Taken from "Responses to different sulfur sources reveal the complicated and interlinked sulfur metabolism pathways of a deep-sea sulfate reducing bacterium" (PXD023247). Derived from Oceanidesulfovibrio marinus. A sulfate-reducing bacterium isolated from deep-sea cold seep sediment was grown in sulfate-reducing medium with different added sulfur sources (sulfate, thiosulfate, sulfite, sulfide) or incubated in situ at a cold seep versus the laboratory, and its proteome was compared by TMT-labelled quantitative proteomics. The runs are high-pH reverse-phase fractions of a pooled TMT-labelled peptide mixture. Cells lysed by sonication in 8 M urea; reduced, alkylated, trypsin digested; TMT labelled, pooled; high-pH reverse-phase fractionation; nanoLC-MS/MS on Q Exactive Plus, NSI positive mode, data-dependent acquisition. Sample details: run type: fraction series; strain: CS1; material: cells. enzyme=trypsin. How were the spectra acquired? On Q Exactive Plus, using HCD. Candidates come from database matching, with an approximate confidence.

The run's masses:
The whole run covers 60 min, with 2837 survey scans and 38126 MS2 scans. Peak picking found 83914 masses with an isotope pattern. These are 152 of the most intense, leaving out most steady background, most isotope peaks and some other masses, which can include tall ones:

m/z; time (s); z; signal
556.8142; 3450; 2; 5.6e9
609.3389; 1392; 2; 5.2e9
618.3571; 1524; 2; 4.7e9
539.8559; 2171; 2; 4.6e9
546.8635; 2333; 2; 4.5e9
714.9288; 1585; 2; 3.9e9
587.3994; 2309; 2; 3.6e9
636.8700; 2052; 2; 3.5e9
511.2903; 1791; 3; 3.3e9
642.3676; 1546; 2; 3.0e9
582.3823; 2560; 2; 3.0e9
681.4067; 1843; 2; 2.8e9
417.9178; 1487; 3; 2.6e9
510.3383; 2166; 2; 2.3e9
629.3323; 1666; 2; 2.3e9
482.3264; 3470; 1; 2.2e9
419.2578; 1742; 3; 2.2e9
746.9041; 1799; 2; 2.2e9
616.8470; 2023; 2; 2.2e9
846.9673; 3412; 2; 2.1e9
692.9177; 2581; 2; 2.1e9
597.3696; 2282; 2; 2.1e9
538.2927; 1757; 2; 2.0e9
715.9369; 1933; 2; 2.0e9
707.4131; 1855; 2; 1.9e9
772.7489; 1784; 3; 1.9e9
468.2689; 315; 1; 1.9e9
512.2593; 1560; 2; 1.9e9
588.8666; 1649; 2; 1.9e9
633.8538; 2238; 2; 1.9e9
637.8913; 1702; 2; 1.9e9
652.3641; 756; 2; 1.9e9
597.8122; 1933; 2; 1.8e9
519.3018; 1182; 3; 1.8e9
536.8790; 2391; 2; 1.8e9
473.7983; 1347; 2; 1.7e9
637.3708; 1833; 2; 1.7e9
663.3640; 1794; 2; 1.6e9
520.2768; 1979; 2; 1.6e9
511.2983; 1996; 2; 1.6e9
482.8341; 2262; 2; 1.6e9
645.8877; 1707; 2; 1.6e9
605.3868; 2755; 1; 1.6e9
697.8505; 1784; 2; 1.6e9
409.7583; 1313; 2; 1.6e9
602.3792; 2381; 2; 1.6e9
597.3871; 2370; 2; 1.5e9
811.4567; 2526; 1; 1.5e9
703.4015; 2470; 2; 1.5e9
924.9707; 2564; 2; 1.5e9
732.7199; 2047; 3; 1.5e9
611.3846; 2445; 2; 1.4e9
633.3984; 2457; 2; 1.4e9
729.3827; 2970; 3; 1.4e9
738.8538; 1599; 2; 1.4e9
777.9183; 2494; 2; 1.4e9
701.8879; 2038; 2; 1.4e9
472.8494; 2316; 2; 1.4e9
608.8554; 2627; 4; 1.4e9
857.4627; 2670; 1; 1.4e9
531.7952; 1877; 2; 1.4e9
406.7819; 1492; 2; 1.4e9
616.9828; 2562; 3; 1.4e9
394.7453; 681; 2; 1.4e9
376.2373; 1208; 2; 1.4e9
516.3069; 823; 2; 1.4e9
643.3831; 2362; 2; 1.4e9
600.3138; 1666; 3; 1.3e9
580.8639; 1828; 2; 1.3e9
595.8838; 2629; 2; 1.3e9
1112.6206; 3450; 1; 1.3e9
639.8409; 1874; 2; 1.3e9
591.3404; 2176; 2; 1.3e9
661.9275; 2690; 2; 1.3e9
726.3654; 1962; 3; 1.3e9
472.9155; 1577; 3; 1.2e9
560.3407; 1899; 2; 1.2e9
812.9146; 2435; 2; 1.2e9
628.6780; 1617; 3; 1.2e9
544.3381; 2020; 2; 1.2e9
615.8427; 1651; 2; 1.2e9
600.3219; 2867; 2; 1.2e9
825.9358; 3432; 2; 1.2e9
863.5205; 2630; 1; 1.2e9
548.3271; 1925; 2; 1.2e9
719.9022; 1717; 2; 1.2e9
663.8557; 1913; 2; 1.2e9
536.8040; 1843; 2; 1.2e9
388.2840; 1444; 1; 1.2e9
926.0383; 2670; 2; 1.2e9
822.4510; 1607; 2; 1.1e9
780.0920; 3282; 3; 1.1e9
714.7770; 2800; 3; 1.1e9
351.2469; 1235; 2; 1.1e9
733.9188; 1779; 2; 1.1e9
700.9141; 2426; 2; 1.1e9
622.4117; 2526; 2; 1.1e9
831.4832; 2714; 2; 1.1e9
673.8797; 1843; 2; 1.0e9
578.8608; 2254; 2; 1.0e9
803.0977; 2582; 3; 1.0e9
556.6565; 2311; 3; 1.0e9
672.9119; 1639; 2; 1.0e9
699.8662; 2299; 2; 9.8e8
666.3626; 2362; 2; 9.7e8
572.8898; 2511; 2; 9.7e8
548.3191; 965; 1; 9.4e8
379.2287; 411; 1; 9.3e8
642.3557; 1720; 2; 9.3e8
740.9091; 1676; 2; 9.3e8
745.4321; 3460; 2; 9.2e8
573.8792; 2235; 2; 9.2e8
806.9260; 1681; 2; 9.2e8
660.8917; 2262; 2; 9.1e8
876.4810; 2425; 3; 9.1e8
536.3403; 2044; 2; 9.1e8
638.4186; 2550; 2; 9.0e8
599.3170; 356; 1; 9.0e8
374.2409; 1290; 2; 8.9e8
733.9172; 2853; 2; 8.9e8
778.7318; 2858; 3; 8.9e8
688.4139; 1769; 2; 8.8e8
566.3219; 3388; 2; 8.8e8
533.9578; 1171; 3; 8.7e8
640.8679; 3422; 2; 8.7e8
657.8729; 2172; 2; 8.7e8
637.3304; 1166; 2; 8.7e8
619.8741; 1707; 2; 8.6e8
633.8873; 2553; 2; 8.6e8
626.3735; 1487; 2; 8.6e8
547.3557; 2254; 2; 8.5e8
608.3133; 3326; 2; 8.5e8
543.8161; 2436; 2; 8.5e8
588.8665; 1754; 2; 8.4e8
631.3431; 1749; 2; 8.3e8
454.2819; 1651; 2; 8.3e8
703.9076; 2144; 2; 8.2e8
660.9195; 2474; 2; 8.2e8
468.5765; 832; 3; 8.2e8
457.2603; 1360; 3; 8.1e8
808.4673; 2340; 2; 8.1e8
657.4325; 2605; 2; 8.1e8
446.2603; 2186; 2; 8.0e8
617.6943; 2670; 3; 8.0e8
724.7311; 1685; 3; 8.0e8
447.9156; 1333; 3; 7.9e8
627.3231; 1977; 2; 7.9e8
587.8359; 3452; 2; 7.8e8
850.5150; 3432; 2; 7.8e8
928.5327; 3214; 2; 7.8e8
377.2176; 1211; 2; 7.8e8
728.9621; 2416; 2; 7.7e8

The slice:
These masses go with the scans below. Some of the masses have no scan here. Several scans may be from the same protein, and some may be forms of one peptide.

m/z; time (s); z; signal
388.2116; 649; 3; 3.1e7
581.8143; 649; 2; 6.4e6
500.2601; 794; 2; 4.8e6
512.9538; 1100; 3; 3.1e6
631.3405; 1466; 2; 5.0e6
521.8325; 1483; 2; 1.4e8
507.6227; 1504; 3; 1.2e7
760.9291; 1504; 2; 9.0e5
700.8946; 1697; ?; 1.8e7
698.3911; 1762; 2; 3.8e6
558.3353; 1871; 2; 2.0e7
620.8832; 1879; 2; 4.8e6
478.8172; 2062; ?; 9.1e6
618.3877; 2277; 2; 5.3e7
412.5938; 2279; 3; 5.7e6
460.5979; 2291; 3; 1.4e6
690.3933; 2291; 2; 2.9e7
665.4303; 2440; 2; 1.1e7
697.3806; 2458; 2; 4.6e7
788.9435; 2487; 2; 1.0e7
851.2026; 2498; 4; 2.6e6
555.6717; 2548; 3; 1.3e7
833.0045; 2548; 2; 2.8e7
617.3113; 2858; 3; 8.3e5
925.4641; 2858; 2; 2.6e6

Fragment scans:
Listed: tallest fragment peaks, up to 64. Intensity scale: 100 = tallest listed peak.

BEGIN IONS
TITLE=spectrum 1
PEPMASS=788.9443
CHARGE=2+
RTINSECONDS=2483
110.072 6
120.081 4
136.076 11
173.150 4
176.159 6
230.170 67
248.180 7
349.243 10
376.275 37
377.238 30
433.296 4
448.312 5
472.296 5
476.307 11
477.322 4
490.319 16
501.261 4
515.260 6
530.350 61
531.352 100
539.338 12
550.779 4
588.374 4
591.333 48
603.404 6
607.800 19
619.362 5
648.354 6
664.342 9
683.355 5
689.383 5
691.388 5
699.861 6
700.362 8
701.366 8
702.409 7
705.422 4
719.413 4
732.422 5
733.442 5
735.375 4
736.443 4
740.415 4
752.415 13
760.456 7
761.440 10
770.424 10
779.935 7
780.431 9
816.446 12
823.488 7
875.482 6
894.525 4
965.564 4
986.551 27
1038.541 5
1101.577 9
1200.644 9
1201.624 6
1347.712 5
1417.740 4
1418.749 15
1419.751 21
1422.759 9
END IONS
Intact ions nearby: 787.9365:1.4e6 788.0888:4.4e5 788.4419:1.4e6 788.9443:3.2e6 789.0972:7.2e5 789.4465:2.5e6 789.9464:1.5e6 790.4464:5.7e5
Best match: [+229.1629]-FVDGINYYK[+229.1629] - 99%
From: Penicillin acylase family protein (E8L03_04975, A0ABX6NDS6)
Peak identities: 230.170 tag ion, 591.333 b3, 376.275 y1, 377.238 b1, 986.551 y6, 539.338 y2, 816.446 y4, 476.307 b2, 136.076 Imm-Y, 349.243 a1, 761.440 b5, 1101.577 y7, 1200.644 y8, 780.431 precursor-17^2, 779.935 precursor-18^2, 702.409 y3, 648.354 b4, 875.482 b6, 733.442 a5, 1038.541 b7, 448.312 a2, 120.081 Imm-F

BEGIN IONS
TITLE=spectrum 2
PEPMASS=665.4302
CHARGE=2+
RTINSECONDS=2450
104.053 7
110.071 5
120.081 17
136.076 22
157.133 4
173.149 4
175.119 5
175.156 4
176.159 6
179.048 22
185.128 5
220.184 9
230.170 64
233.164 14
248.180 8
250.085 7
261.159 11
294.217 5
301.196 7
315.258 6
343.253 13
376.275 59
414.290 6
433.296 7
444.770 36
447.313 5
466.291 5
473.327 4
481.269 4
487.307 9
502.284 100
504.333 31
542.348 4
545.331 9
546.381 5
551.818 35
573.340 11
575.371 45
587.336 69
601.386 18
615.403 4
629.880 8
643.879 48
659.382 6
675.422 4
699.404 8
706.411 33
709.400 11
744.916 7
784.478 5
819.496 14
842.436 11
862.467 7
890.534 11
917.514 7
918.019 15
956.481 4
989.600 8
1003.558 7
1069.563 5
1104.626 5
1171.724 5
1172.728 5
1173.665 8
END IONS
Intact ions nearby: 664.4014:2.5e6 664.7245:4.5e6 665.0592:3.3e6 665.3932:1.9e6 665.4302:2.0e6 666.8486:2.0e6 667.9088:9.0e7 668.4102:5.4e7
Best match: [+229.1629]-LAQLEIGK[+229.1629] - 90%
From: Penicillin acylase family protein (E8L03_04975, A0ABX6NDS6)
Peak identities: 230.170 tag ion, 376.275 y1, 343.253 b1, 433.296 y2, 414.290 b2, 315.258 a1, 546.381 y3, 784.478 b5, 542.348 b3, 675.422 y4

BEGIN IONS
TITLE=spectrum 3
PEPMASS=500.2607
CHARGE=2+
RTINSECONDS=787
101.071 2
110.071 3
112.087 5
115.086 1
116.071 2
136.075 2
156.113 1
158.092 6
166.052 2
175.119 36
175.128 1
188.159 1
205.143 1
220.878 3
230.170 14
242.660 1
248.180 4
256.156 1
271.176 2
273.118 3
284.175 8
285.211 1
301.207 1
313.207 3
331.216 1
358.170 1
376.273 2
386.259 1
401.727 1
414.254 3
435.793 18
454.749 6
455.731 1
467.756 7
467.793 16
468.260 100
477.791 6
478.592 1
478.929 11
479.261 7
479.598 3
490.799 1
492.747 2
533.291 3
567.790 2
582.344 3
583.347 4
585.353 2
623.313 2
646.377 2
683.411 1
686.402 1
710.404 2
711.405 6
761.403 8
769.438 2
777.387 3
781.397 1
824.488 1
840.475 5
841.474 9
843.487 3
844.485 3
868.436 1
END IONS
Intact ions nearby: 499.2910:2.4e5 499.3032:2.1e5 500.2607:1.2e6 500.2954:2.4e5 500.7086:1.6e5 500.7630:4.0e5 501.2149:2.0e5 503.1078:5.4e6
Best match: no reliable match

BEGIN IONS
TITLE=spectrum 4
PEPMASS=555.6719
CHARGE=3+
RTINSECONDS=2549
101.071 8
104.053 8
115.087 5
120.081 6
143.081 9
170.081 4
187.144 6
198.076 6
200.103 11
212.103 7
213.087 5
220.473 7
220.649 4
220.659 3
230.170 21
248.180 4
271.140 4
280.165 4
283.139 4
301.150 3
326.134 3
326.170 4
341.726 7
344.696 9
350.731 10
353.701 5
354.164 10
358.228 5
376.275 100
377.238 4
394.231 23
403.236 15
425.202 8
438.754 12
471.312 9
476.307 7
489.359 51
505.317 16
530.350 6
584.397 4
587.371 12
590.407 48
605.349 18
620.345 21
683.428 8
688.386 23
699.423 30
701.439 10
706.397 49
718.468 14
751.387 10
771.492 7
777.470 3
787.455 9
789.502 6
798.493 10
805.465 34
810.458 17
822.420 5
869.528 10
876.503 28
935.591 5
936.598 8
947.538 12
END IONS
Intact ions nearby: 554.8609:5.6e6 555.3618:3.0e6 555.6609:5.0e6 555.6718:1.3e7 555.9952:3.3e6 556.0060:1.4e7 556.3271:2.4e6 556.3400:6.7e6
Best match: [+229.1629]-FVETVAAQTIK[+229.1629] - 99%
From: Cytosine deaminase (codA, A0ABX6NDN6)
Peak identities: 376.275 y1, 489.359 y2, 706.397 b4, 590.407 y3, 805.465 b5, 876.503 b6, 688.386 b4-18, 230.170 tag ion, 605.349 b3, 718.468 y4, 947.538 b7, 200.103 int. AQ, 350.731 y4-18^2, 701.439 y4-17, 143.081 int. AA, 787.455 b5-18, 101.071 Imm-Q, 476.307 b2, 771.492 y5-18, 120.081 Imm-F, 789.502 y5, 115.087 int. AA-28, 283.139 int. AQT-18, 271.140 int. AAQ, 377.238 b1, 301.150 int. AQT, 777.470 a5

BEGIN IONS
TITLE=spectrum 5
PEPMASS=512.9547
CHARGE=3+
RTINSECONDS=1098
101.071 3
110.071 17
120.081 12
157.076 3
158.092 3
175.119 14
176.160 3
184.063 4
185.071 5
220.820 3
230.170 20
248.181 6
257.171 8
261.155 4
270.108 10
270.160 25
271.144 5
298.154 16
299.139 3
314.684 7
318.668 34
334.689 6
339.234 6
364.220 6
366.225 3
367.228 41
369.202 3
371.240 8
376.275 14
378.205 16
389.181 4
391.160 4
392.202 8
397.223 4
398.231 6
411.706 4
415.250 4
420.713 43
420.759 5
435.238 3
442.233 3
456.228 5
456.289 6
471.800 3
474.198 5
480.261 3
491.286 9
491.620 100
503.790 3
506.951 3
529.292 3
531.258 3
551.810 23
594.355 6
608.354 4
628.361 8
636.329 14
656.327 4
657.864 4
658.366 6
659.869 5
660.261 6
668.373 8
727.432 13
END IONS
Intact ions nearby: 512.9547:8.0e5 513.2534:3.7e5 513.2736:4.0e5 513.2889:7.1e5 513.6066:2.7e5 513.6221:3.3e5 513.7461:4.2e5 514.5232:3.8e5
Best match: [+229.1629]-DADK[+229.1629]VDIM[+15.9949]R - 90%
From: HD domain-containing protein (E8L03_06045, A0ABX6ND55)
Peak identities: 491.620 precursor-64^3, 551.810 b6^2, 230.170 tag ion, 175.119 y1, 371.240 y3-64, 608.354 b7^2, 506.951 precursor-18^3, 158.092 y1-17, 435.238 y3, 531.258 b3

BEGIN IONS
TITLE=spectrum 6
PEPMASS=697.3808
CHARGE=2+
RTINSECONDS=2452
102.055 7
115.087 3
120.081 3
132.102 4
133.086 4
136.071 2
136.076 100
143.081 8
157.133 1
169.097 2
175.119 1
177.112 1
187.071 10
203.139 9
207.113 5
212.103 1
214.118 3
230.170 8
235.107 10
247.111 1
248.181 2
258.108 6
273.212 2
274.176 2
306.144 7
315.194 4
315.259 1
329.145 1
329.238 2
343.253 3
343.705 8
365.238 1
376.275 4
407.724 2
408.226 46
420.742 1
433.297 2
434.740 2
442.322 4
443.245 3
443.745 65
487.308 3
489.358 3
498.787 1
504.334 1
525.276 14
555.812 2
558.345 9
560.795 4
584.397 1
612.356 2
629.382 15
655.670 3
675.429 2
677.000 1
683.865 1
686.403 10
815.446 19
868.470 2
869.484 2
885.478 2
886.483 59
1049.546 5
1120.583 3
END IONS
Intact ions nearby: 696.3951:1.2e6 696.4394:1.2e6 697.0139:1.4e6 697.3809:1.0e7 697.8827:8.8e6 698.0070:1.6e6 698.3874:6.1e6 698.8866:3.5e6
Best match: [+229.1629]-VSAAAGEAYAAAL - 99%
From: UPF0597 protein E8L03_07345 (E8L03_07345, A0ABX6NGA8)
Peak identities: 136.076 Imm-Y, 886.483 b8, 815.446 b7, 629.382 b5, 187.071 int. GE, 235.107 int. AY, 686.403 b6, 203.139 y2, 558.345 b4, 143.081 int. AA, 230.170 tag ion, 306.144 int. AYA, 102.055 Imm-E, 258.108 int. AGE, 207.113 int. AY-28, 1049.546 b9, 132.102 y1, 214.118 int. AAA, 115.087 int. AA-28, 1120.583 b10, 487.308 b3, 868.470 b8-18, 329.238 b1, 274.176 y3, 329.145 int. AAGE

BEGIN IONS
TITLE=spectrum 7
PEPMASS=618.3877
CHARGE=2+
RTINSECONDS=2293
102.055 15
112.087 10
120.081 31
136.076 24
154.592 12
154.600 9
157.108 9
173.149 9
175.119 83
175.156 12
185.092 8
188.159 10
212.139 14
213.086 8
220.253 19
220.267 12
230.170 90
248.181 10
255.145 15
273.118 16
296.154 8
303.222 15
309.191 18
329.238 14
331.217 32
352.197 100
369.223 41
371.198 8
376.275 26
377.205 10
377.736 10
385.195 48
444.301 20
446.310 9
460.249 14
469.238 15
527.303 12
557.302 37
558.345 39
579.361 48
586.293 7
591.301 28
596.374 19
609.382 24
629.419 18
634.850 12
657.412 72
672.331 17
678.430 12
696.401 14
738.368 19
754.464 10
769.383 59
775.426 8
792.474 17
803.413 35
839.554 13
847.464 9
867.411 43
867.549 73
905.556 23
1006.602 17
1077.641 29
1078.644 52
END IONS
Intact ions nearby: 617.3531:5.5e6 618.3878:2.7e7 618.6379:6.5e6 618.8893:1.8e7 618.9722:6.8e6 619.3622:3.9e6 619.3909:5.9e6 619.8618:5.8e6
Best match: [+229.1629]-TLNVPLPPR - 99%
From: Histone deacetylase (DQK91_07335, A0A6P1ZJ03)
Peak identities: 352.197 y3-17, 230.170 tag ion, 175.119 y1, 867.549 b6, 657.412 b4, 579.361 y5, 369.223 y3, 558.345 b3, 331.217 b1, 609.382 precursor-18^2, 905.556 y8, 444.301 b2, 629.419 a4, 792.474 y7, 255.145 y2-17, 303.222 a1, 839.554 a6, 678.430 y6, 112.087 Imm-R-17, 754.464 b5, 157.108 y1-18

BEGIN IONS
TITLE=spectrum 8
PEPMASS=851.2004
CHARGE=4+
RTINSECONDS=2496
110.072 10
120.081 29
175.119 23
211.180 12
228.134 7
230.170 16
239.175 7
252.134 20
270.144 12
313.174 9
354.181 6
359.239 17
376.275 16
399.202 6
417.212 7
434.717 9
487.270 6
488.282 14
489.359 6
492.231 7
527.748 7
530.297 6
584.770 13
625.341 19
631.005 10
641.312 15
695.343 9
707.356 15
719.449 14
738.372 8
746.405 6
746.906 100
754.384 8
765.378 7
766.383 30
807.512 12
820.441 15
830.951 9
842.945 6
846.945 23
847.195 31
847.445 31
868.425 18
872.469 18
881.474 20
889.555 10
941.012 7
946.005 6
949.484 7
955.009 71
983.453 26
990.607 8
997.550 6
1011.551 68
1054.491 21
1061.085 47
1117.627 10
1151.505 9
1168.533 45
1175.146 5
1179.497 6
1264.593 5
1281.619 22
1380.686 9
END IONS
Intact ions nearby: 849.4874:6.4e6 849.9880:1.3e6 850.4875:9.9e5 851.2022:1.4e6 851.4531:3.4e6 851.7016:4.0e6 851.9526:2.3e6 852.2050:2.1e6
Best match: [+229.1629]-EQYGIEEGK[+229.1629]PATFIVLNADNEHEAIR - 99%
From: Cytosine deaminase (codA, A0ABX6NDN6)
Peak identities: 746.906 b9^2, 955.009 b13^2, 1011.551 b14^2, 1061.085 b15^2, 1168.533 y10, 847.195 precursor-17^4 isotope, 847.445 precursor-17^4 2nd isotope, 120.081 Imm-F, 983.453 y8, 175.119 y1, 846.945 precursor-17^4, 1281.619 y11, 1054.491 y9, 881.474 b12^2, 252.134 y6^3, 625.341 y5, 872.469 b12-18^2, 868.425 y7, 359.239 y3, 230.170 tag ion, 820.441 b5, 707.356 b4, 641.312 y11^2, 488.282 y4, 584.770 y10^2, 270.144 int. PAT, 1117.627 b16^2, 110.072 Imm-H, 830.951 b11^2, 313.174 y5^2, 434.717 y7^2, 1380.686 y12, 1151.505 y10-17, 754.384 y6, 527.748 y9^2, 492.231 y8^2, 417.212 int. PATF, 228.134 int. LN, 949.484 b6, 487.270 b2, 946.005 b13-18^2, 530.297 int. PATFI, 1264.593 y11-17

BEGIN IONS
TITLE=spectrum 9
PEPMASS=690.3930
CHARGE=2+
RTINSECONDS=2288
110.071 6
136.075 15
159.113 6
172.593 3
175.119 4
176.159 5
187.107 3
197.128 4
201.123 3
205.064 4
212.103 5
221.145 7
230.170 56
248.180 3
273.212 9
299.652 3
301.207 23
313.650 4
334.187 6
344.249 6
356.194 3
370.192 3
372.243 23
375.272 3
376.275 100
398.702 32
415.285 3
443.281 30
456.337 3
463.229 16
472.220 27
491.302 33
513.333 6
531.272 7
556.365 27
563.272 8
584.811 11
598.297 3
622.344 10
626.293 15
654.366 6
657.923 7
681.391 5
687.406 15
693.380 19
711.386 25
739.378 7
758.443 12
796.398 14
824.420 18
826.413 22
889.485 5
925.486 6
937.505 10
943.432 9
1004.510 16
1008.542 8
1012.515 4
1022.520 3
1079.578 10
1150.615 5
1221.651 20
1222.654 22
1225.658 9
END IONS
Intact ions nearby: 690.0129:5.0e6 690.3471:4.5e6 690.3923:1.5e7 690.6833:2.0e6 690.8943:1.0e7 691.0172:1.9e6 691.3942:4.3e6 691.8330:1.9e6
Best match: [+229.1629]-AAALMAMDK[+229.1629] - 99%
From: UPF0597 protein E8L03_07345 (E8L03_07345, A0ABX6NGA8)
Peak identities: 376.275 y1, 230.170 tag ion, 491.302 y2, 443.281 b3, 556.365 b4, 301.207 b1, 372.243 b2, 693.380 y4, 824.420 y5, 1004.510 b8, 687.406 b5, 758.443 b6, 937.505 y6, 1079.578 y8, 622.344 y3, 273.212 a1, 1008.542 y7, 344.249 a2, 681.391 precursor-18^2, 889.485 b7, 415.285 a3

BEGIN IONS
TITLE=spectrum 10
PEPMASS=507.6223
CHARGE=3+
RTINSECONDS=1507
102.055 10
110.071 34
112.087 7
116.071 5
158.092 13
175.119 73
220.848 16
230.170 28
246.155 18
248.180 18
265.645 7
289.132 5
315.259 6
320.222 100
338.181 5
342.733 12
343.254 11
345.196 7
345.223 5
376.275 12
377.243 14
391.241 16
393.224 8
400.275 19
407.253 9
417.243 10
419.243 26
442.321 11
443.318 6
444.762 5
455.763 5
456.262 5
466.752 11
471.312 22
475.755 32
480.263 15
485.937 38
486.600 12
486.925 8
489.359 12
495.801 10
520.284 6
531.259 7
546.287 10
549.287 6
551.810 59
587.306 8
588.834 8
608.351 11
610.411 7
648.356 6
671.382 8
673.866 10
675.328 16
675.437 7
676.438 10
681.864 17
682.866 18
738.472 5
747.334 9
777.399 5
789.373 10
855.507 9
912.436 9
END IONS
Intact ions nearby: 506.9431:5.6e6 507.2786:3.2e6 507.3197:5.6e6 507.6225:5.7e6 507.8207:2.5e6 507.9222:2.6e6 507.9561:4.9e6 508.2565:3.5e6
Compared with scan 5, this peptide measures about 16.00 Da lighter. The peaks in common include that scan's b3, b6^2, b7^2 and y1. Moved by the same mass: that scan's y3 to 419.243.
Best match: [+229.1629]-DADK[+229.1629]VDIMR - 99%
From: HD domain-containing protein (E8L03_06045, A0ABX6ND55)
Peak identities: 175.119 y1, 551.810 b6^2, 230.170 tag ion, 419.243 y3, 158.092 y1-17, 608.351 b7^2, 673.866 b8^2, 495.801 y6^2, 588.834 y8^2, 531.259 b3, 112.087 Imm-R-17, 345.196 b1, 289.132 y2-17, 444.762 b4^2

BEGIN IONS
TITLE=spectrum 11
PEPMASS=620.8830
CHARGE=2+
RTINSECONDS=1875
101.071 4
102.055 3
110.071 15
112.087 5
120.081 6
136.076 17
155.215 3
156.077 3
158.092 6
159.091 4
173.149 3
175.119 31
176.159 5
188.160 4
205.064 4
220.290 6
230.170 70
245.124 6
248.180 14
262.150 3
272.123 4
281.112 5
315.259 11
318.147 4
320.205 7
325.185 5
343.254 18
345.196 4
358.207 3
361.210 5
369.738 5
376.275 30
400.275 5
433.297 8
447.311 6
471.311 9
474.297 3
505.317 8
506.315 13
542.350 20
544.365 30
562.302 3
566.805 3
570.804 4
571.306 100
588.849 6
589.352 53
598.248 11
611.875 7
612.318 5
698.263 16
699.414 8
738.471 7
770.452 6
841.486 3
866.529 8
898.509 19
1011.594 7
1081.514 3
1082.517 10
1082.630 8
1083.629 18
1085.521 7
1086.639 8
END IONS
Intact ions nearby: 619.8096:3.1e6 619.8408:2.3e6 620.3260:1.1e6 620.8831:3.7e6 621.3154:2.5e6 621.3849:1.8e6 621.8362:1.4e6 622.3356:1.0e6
Best match: [+229.1629]-LGAAPVQLSR - 99%
From: Flavocytochrome c (E8L03_01555, A0ABX6NBZ4)
Peak identities: 230.170 tag ion, 175.119 y1, 542.350 b4, 898.509 y9, 343.254 b1, 315.259 a1, 471.311 b3, 866.529 b7, 699.414 y6, 738.471 b6, 611.875 precursor-18^2, 245.124 y2-17, 158.092 y1-17, 770.452 y7, 325.185 int. PVQ, 400.275 b2, 112.087 Imm-R-17, 101.071 Imm-Q, 841.486 y8, 358.207 y3-17, 262.150 y2

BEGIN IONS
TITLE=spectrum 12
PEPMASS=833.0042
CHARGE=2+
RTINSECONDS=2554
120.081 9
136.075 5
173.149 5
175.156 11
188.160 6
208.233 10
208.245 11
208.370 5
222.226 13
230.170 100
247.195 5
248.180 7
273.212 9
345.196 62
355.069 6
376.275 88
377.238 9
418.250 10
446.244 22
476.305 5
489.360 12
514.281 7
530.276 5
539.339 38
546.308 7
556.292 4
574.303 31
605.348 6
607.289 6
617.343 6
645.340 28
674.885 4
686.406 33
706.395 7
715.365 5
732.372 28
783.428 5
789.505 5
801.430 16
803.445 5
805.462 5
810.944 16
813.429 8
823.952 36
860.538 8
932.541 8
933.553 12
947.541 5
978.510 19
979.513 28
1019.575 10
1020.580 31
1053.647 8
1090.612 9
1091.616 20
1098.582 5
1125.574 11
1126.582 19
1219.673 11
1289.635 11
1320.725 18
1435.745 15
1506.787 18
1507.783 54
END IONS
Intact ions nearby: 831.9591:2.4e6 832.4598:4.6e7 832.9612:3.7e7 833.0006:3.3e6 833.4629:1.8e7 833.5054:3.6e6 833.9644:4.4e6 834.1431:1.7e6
Same neutral mass as scan 4, in a different charge state and at about the same time. The peaks in common include scan 4's b2, b3, b4, b5, b7, y1, y2 and y5.
Best match: [+229.1629]-FVETVAAQTIK[+229.1629] - 99%
From: Cytosine deaminase (codA, A0ABX6NDN6)
Peak identities: 230.170 tag ion, 376.275 y1, 489.360 y2, 377.238 b1, 120.081 Imm-F, 860.538 y6, 706.395 b4, 605.348 b3, 805.462 b5, 476.305 b2, 789.505 y5, 947.541 b7

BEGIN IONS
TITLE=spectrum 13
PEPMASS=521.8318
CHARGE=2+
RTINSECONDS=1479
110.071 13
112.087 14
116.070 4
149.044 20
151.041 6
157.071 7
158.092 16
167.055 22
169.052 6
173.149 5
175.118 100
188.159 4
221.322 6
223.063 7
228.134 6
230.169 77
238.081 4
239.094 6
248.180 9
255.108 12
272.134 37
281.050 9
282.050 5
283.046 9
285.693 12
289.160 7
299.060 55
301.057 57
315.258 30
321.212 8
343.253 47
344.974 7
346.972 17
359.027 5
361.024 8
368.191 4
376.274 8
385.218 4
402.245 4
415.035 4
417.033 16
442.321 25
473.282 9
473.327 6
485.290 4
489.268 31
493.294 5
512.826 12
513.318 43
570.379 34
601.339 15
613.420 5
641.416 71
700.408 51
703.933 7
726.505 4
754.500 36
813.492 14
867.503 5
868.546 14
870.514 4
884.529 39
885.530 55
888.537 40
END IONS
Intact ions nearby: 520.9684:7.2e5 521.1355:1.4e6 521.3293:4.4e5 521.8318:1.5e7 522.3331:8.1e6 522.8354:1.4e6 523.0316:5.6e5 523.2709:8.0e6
Best match: [+229.1629]-IVQAINR - 99%
From: Histone deacetylase (DQK91_07335, A0A6P1ZJ03)
Peak identities: 175.118 y1, 230.169 tag ion, 641.416 b4, 700.408 y6, 343.253 b1, 513.318 precursor-17^2, 272.134 y2-17, 754.500 b5, 570.379 b3, 315.258 a1, 442.321 b2, 158.092 y1-17, 601.339 y5, 112.087 Imm-R-17, 868.546 b6, 512.826 precursor-18^2, 473.282 y4, 289.160 y2, 228.134 int. VQ, 613.420 a4, 726.505 a5, 385.218 y3-17, 402.245 y3

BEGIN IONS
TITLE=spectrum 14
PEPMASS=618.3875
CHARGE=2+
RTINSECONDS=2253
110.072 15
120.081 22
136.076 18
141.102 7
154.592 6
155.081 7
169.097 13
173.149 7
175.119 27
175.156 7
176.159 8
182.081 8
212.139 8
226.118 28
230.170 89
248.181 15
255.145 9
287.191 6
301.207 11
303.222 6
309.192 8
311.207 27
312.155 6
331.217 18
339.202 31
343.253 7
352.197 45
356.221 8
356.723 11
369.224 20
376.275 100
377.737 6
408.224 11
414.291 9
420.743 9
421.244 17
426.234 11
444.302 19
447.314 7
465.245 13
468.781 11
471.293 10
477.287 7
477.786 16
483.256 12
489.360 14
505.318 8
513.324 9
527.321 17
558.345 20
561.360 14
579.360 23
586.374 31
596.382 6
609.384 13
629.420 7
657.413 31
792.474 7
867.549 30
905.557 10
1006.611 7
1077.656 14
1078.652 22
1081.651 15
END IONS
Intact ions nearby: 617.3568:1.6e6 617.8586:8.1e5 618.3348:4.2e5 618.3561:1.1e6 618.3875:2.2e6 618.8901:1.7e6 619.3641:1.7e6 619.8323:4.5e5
The same precursor as scan 7. Recurring here: scan 7's b3, b4, b6, y1, y3, y5, y7 and y8.
Best match: [+229.1629]-TLNVPLPPR - 99%
From: Histone deacetylase (DQK91_07335, A0A6P1ZJ03)
Peak identities: 230.170 tag ion, 352.197 y3-17, 657.413 b4, 867.549 b6, 175.119 y1, 579.360 y5, 558.345 b3, 369.224 y3, 444.302 b2, 331.217 b1, 609.384 precursor-18^2, 905.557 y8, 255.145 y2-17, 629.420 a4, 792.474 y7, 303.222 a1

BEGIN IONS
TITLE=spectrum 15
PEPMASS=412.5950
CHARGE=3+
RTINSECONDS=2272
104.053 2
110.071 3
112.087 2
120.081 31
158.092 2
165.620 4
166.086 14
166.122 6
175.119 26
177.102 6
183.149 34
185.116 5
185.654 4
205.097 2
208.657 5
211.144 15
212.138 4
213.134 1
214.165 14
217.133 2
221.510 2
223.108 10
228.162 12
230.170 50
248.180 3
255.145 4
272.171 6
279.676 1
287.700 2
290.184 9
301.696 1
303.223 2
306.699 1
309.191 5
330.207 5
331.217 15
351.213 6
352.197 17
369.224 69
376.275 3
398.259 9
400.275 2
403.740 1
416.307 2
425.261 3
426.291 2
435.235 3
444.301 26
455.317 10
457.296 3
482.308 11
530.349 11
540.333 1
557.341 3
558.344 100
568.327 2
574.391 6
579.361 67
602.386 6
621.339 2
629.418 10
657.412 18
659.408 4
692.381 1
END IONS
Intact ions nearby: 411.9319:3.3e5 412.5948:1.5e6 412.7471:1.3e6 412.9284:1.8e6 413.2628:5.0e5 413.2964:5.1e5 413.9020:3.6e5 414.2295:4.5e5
Same neutral mass as scan 7, in a different charge state and at about the same time. The peaks in common include that scan's b1, b2, b3, b4, y1, y3 and y5.
Best match: [+229.1629]-TLNVPLPPR - 99%
From: Histone deacetylase (DQK91_07335, A0A6P1ZJ03)
Peak identities: 558.344 b3, 369.224 y3, 579.361 y5, 230.170 tag ion, 183.149 int. PL-28, 175.119 y1, 444.301 b2, 657.412 b4, 352.197 y3-17, 331.217 b1, 211.144 int. PL, 530.349 a3, 482.308 y4, 629.418 a4, 290.184 y5^2, 351.213 y3-18, 272.171 y2, 185.116 y3^2, 255.145 y2-17, 416.307 a2, 158.092 y1-17, 112.087 Imm-R-17, 303.223 a1, 426.291 b2-18, 540.333 b3-18

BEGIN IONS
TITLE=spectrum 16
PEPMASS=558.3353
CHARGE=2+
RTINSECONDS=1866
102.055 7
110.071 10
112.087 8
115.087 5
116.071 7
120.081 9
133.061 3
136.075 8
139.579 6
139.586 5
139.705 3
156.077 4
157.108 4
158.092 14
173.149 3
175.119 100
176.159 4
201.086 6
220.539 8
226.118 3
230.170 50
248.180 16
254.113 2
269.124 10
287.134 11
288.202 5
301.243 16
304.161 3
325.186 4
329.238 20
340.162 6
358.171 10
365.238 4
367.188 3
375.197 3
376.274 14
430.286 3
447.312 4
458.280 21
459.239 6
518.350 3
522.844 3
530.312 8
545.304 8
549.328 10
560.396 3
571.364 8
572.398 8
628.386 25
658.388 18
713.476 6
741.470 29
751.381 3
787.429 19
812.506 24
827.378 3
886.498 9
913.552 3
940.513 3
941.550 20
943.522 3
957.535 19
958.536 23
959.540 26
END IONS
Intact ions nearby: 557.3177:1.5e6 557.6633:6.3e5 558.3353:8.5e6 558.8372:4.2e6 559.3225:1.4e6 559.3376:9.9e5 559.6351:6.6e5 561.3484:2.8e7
Best match: [+229.1629]-VELGLAER - 99%
From: V-type ATP synthase subunit D (E8L03_09885, A0ABX6NF53)
Peak identities: 175.119 y1, 230.170 tag ion, 741.470 b5, 628.386 b4, 812.506 b6, 458.280 b2, 941.550 b7, 329.238 b1, 787.429 y7, 658.388 y6, 301.243 a1, 158.092 y1-17, 287.134 y2-17, 549.328 precursor-18^2, 358.171 y3-17, 571.364 b3, 545.304 y5, 112.087 Imm-R-17, 102.055 Imm-E, 201.086 int. AE, 713.476 a5, 157.108 y1-18, 430.286 a2, 913.552 a7, 304.161 y2, 375.197 y3

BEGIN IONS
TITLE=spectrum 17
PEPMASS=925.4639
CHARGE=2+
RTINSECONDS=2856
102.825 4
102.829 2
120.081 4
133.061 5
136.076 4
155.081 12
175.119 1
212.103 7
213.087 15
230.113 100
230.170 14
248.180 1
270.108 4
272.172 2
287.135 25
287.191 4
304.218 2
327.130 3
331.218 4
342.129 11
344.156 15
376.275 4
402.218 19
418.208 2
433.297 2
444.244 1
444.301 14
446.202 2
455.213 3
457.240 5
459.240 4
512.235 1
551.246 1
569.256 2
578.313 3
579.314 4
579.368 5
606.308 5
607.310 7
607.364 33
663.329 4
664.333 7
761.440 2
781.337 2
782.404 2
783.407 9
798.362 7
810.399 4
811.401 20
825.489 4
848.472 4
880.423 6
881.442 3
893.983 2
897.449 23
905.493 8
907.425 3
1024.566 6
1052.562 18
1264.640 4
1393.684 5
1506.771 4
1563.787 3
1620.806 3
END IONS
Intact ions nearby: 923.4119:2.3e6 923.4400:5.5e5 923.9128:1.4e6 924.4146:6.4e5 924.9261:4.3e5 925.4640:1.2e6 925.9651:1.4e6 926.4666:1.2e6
Best match: [+229.1629]-TLYPGSGFPDELGGPN - 99%
From: Histone deacetylase (DQK91_07335, A0A6P1ZJ03)
Peak identities: 230.113 y2, 607.364 b3, 287.135 y3, 1052.562 b8, 344.156 y4, 213.087 y2-17, 444.301 b2, 230.170 tag ion, 155.081 int. PG, 342.129 int. PDE, 905.493 b7, 212.103 y2-18, 798.362 y8, 1024.566 a8, 133.061 y1, 457.240 y5, 1393.684 b11, 579.368 a3, 270.108 y3-17, 331.218 b1, 136.076 Imm-Y, 120.081 Imm-F, 848.472 b6, 1264.640 b10, 1506.771 b12, 1620.806 b14, 455.213 int. PDEL, 327.130 y4-17, 1563.787 b13, 569.256 y6-17, 761.440 b5, 781.337 y8-17, 446.202 int. PGSGF, 512.235 int. PDELG

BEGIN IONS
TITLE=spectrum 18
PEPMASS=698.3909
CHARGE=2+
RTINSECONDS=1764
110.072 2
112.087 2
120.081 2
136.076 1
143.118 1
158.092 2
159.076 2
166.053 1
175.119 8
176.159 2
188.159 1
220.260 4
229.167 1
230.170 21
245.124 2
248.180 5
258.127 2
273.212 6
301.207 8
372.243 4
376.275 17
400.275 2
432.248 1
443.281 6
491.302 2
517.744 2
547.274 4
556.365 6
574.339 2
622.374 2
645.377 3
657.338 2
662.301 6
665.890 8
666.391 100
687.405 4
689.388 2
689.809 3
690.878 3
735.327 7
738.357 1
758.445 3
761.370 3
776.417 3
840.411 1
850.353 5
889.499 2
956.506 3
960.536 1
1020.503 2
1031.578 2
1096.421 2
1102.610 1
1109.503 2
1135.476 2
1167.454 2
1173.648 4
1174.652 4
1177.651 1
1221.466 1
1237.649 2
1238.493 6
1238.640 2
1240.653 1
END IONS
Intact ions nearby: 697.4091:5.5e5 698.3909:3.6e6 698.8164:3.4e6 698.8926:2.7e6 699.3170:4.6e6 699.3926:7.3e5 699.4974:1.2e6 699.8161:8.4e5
Against scan 9, the neutral mass is about 16.00 Da heavier. Shared peaks include scan 9's b1, b2, b3, b4, b5, b6, y1 and y2. Moved by the same mass: that scan's b8 to 1020.503, y5 to 840.411.
Best match: [+229.1629]-AAALMAM[+15.9949]DK[+229.1629] - 99%
From: UPF0597 protein E8L03_07345 (E8L03_07345, A0ABX6NGA8)
Peak identities: 666.391 precursor-64^2, 230.170 tag ion, 376.275 y1, 301.207 b1, 556.365 b4, 443.281 b3, 273.212 a1, 372.243 b2, 687.405 b5, 645.377 y4-64, 956.506 b8-64, 758.445 b6, 776.417 y5-64, 889.499 y6-64, 689.388 precursor-18^2, 574.339 y3-64, 1031.578 y8-64, 1020.503 b8, 491.302 y2, 960.536 y7-64, 840.411 y5

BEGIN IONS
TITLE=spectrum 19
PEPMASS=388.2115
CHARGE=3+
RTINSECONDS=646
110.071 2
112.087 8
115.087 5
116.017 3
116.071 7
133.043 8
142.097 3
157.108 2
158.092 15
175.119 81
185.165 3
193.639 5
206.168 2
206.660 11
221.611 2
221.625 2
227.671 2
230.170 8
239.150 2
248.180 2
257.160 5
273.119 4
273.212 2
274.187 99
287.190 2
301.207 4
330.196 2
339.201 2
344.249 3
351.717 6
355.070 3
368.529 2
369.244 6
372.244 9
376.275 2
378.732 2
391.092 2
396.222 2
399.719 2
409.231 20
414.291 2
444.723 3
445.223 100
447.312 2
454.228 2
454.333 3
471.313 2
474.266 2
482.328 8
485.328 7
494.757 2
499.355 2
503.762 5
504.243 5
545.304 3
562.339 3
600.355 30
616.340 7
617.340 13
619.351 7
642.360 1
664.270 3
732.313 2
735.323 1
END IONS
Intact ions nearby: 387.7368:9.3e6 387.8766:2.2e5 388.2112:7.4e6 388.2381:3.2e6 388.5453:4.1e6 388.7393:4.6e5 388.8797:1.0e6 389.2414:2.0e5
Best match: [+229.1629]-RIC[+57.0215]DDVR - 95%
From: Histone deacetylase (DQK91_07335, A0A6P1ZJ03)
Peak identities: 445.223 b5^2, 274.187 y2, 175.119 y1, 158.092 y1-17, 230.170 tag ion, 112.087 Imm-R-17, 482.328 b2-17, 133.043 Imm-C(cam), 504.243 y4, 193.639 b1^2, 257.160 y2-17, 664.270 y5, 494.757 b6^2, 157.108 y1-18, 499.355 b2, 330.196 b3^2, 391.092 int. C[+57.0215]DD, 642.360 b3-17

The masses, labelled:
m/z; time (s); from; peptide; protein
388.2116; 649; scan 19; [+229.1629]-RIC[+57.0215]DDVR; Histone deacetylase (A0A6P1ZJ03)
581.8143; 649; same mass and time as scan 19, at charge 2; [+229.1629]-RIC[+57.0215]DDVR; Histone deacetylase (A0A6P1ZJ03)
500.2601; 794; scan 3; unlabelled; -
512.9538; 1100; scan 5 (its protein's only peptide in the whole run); [+229.1629]-DADK[+229.1629]VDIM[+15.9949]R; HD domain-containing protein (A0ABX6ND55) (rests on one peptide)
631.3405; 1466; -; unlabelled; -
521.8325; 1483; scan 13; [+229.1629]-IVQAINR; Histone deacetylase (A0A6P1ZJ03)
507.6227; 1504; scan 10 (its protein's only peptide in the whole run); [+229.1629]-DADK[+229.1629]VDIMR; HD domain-containing protein (A0ABX6ND55) (rests on one peptide)
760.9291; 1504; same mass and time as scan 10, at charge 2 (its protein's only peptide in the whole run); [+229.1629]-DADK[+229.1629]VDIMR; HD domain-containing protein (A0ABX6ND55) (rests on one peptide)
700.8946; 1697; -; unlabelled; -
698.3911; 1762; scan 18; [+229.1629]-AAALMAM[+15.9949]DK[+229.1629]; UPF0597 protein E8L03_07345 (A0ABX6NGA8)
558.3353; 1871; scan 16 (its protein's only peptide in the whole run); [+229.1629]-VELGLAER; V-type ATP synthase subunit D (A0ABX6NF53) (rests on one peptide)
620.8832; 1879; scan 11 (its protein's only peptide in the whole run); [+229.1629]-LGAAPVQLSR; Flavocytochrome c (A0ABX6NBZ4) (rests on one peptide)
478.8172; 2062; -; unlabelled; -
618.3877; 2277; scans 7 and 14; [+229.1629]-TLNVPLPPR; Histone deacetylase (A0A6P1ZJ03)
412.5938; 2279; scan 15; [+229.1629]-TLNVPLPPR; Histone deacetylase (A0A6P1ZJ03)
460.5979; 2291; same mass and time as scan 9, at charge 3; [+229.1629]-AAALMAMDK[+229.1629]; UPF0597 protein E8L03_07345 (A0ABX6NGA8)
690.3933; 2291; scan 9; [+229.1629]-AAALMAMDK[+229.1629]; UPF0597 protein E8L03_07345 (A0ABX6NGA8)
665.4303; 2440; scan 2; [+229.1629]-LAQLEIGK[+229.1629]; Penicillin acylase family protein (A0ABX6NDS6)
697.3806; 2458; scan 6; [+229.1629]-VSAAAGEAYAAAL; UPF0597 protein E8L03_07345 (A0ABX6NGA8)
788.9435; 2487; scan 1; [+229.1629]-FVDGINYYK[+229.1629]; Penicillin acylase family protein (A0ABX6NDS6)
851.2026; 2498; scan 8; [+229.1629]-EQYGIEEGK[+229.1629]PATFIVLNADNEHEAIR; codA
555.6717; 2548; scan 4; [+229.1629]-FVETVAAQTIK[+229.1629]; codA
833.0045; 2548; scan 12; [+229.1629]-FVETVAAQTIK[+229.1629]; codA
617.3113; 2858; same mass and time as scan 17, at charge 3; [+229.1629]-TLYPGSGFPDELGGPN; Histone deacetylase (A0A6P1ZJ03)
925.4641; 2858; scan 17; [+229.1629]-TLYPGSGFPDELGGPN; Histone deacetylase (A0A6P1ZJ03)

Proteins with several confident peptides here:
- Scans 1 and 2: 2 peptides of Penicillin acylase family protein (E8L03_04975, A0ABX6NDS6). These scans cover residues 87-94 and 143-151 of its 763 residues.
- Scans 4, 8 and 12: 2 peptides of Cytosine deaminase (codA, A0ABX6NDN6). These scans cover residues 220-230 and 360-385 of its 442 residues.
- Scans 6, 9 and 18: 2 peptides of UPF0597 protein E8L03_07345 (E8L03_07345, A0ABX6NGA8). These scans cover residues 363-380 of its 426 residues.
- Scans 7, 13, 14, 15, 17 and 19: 4 peptides of Histone deacetylase (DQK91_07335, A0A6P1ZJ03). These scans cover residues 179-194, 199-207, 322-328 and 423-429 of its 439 residues.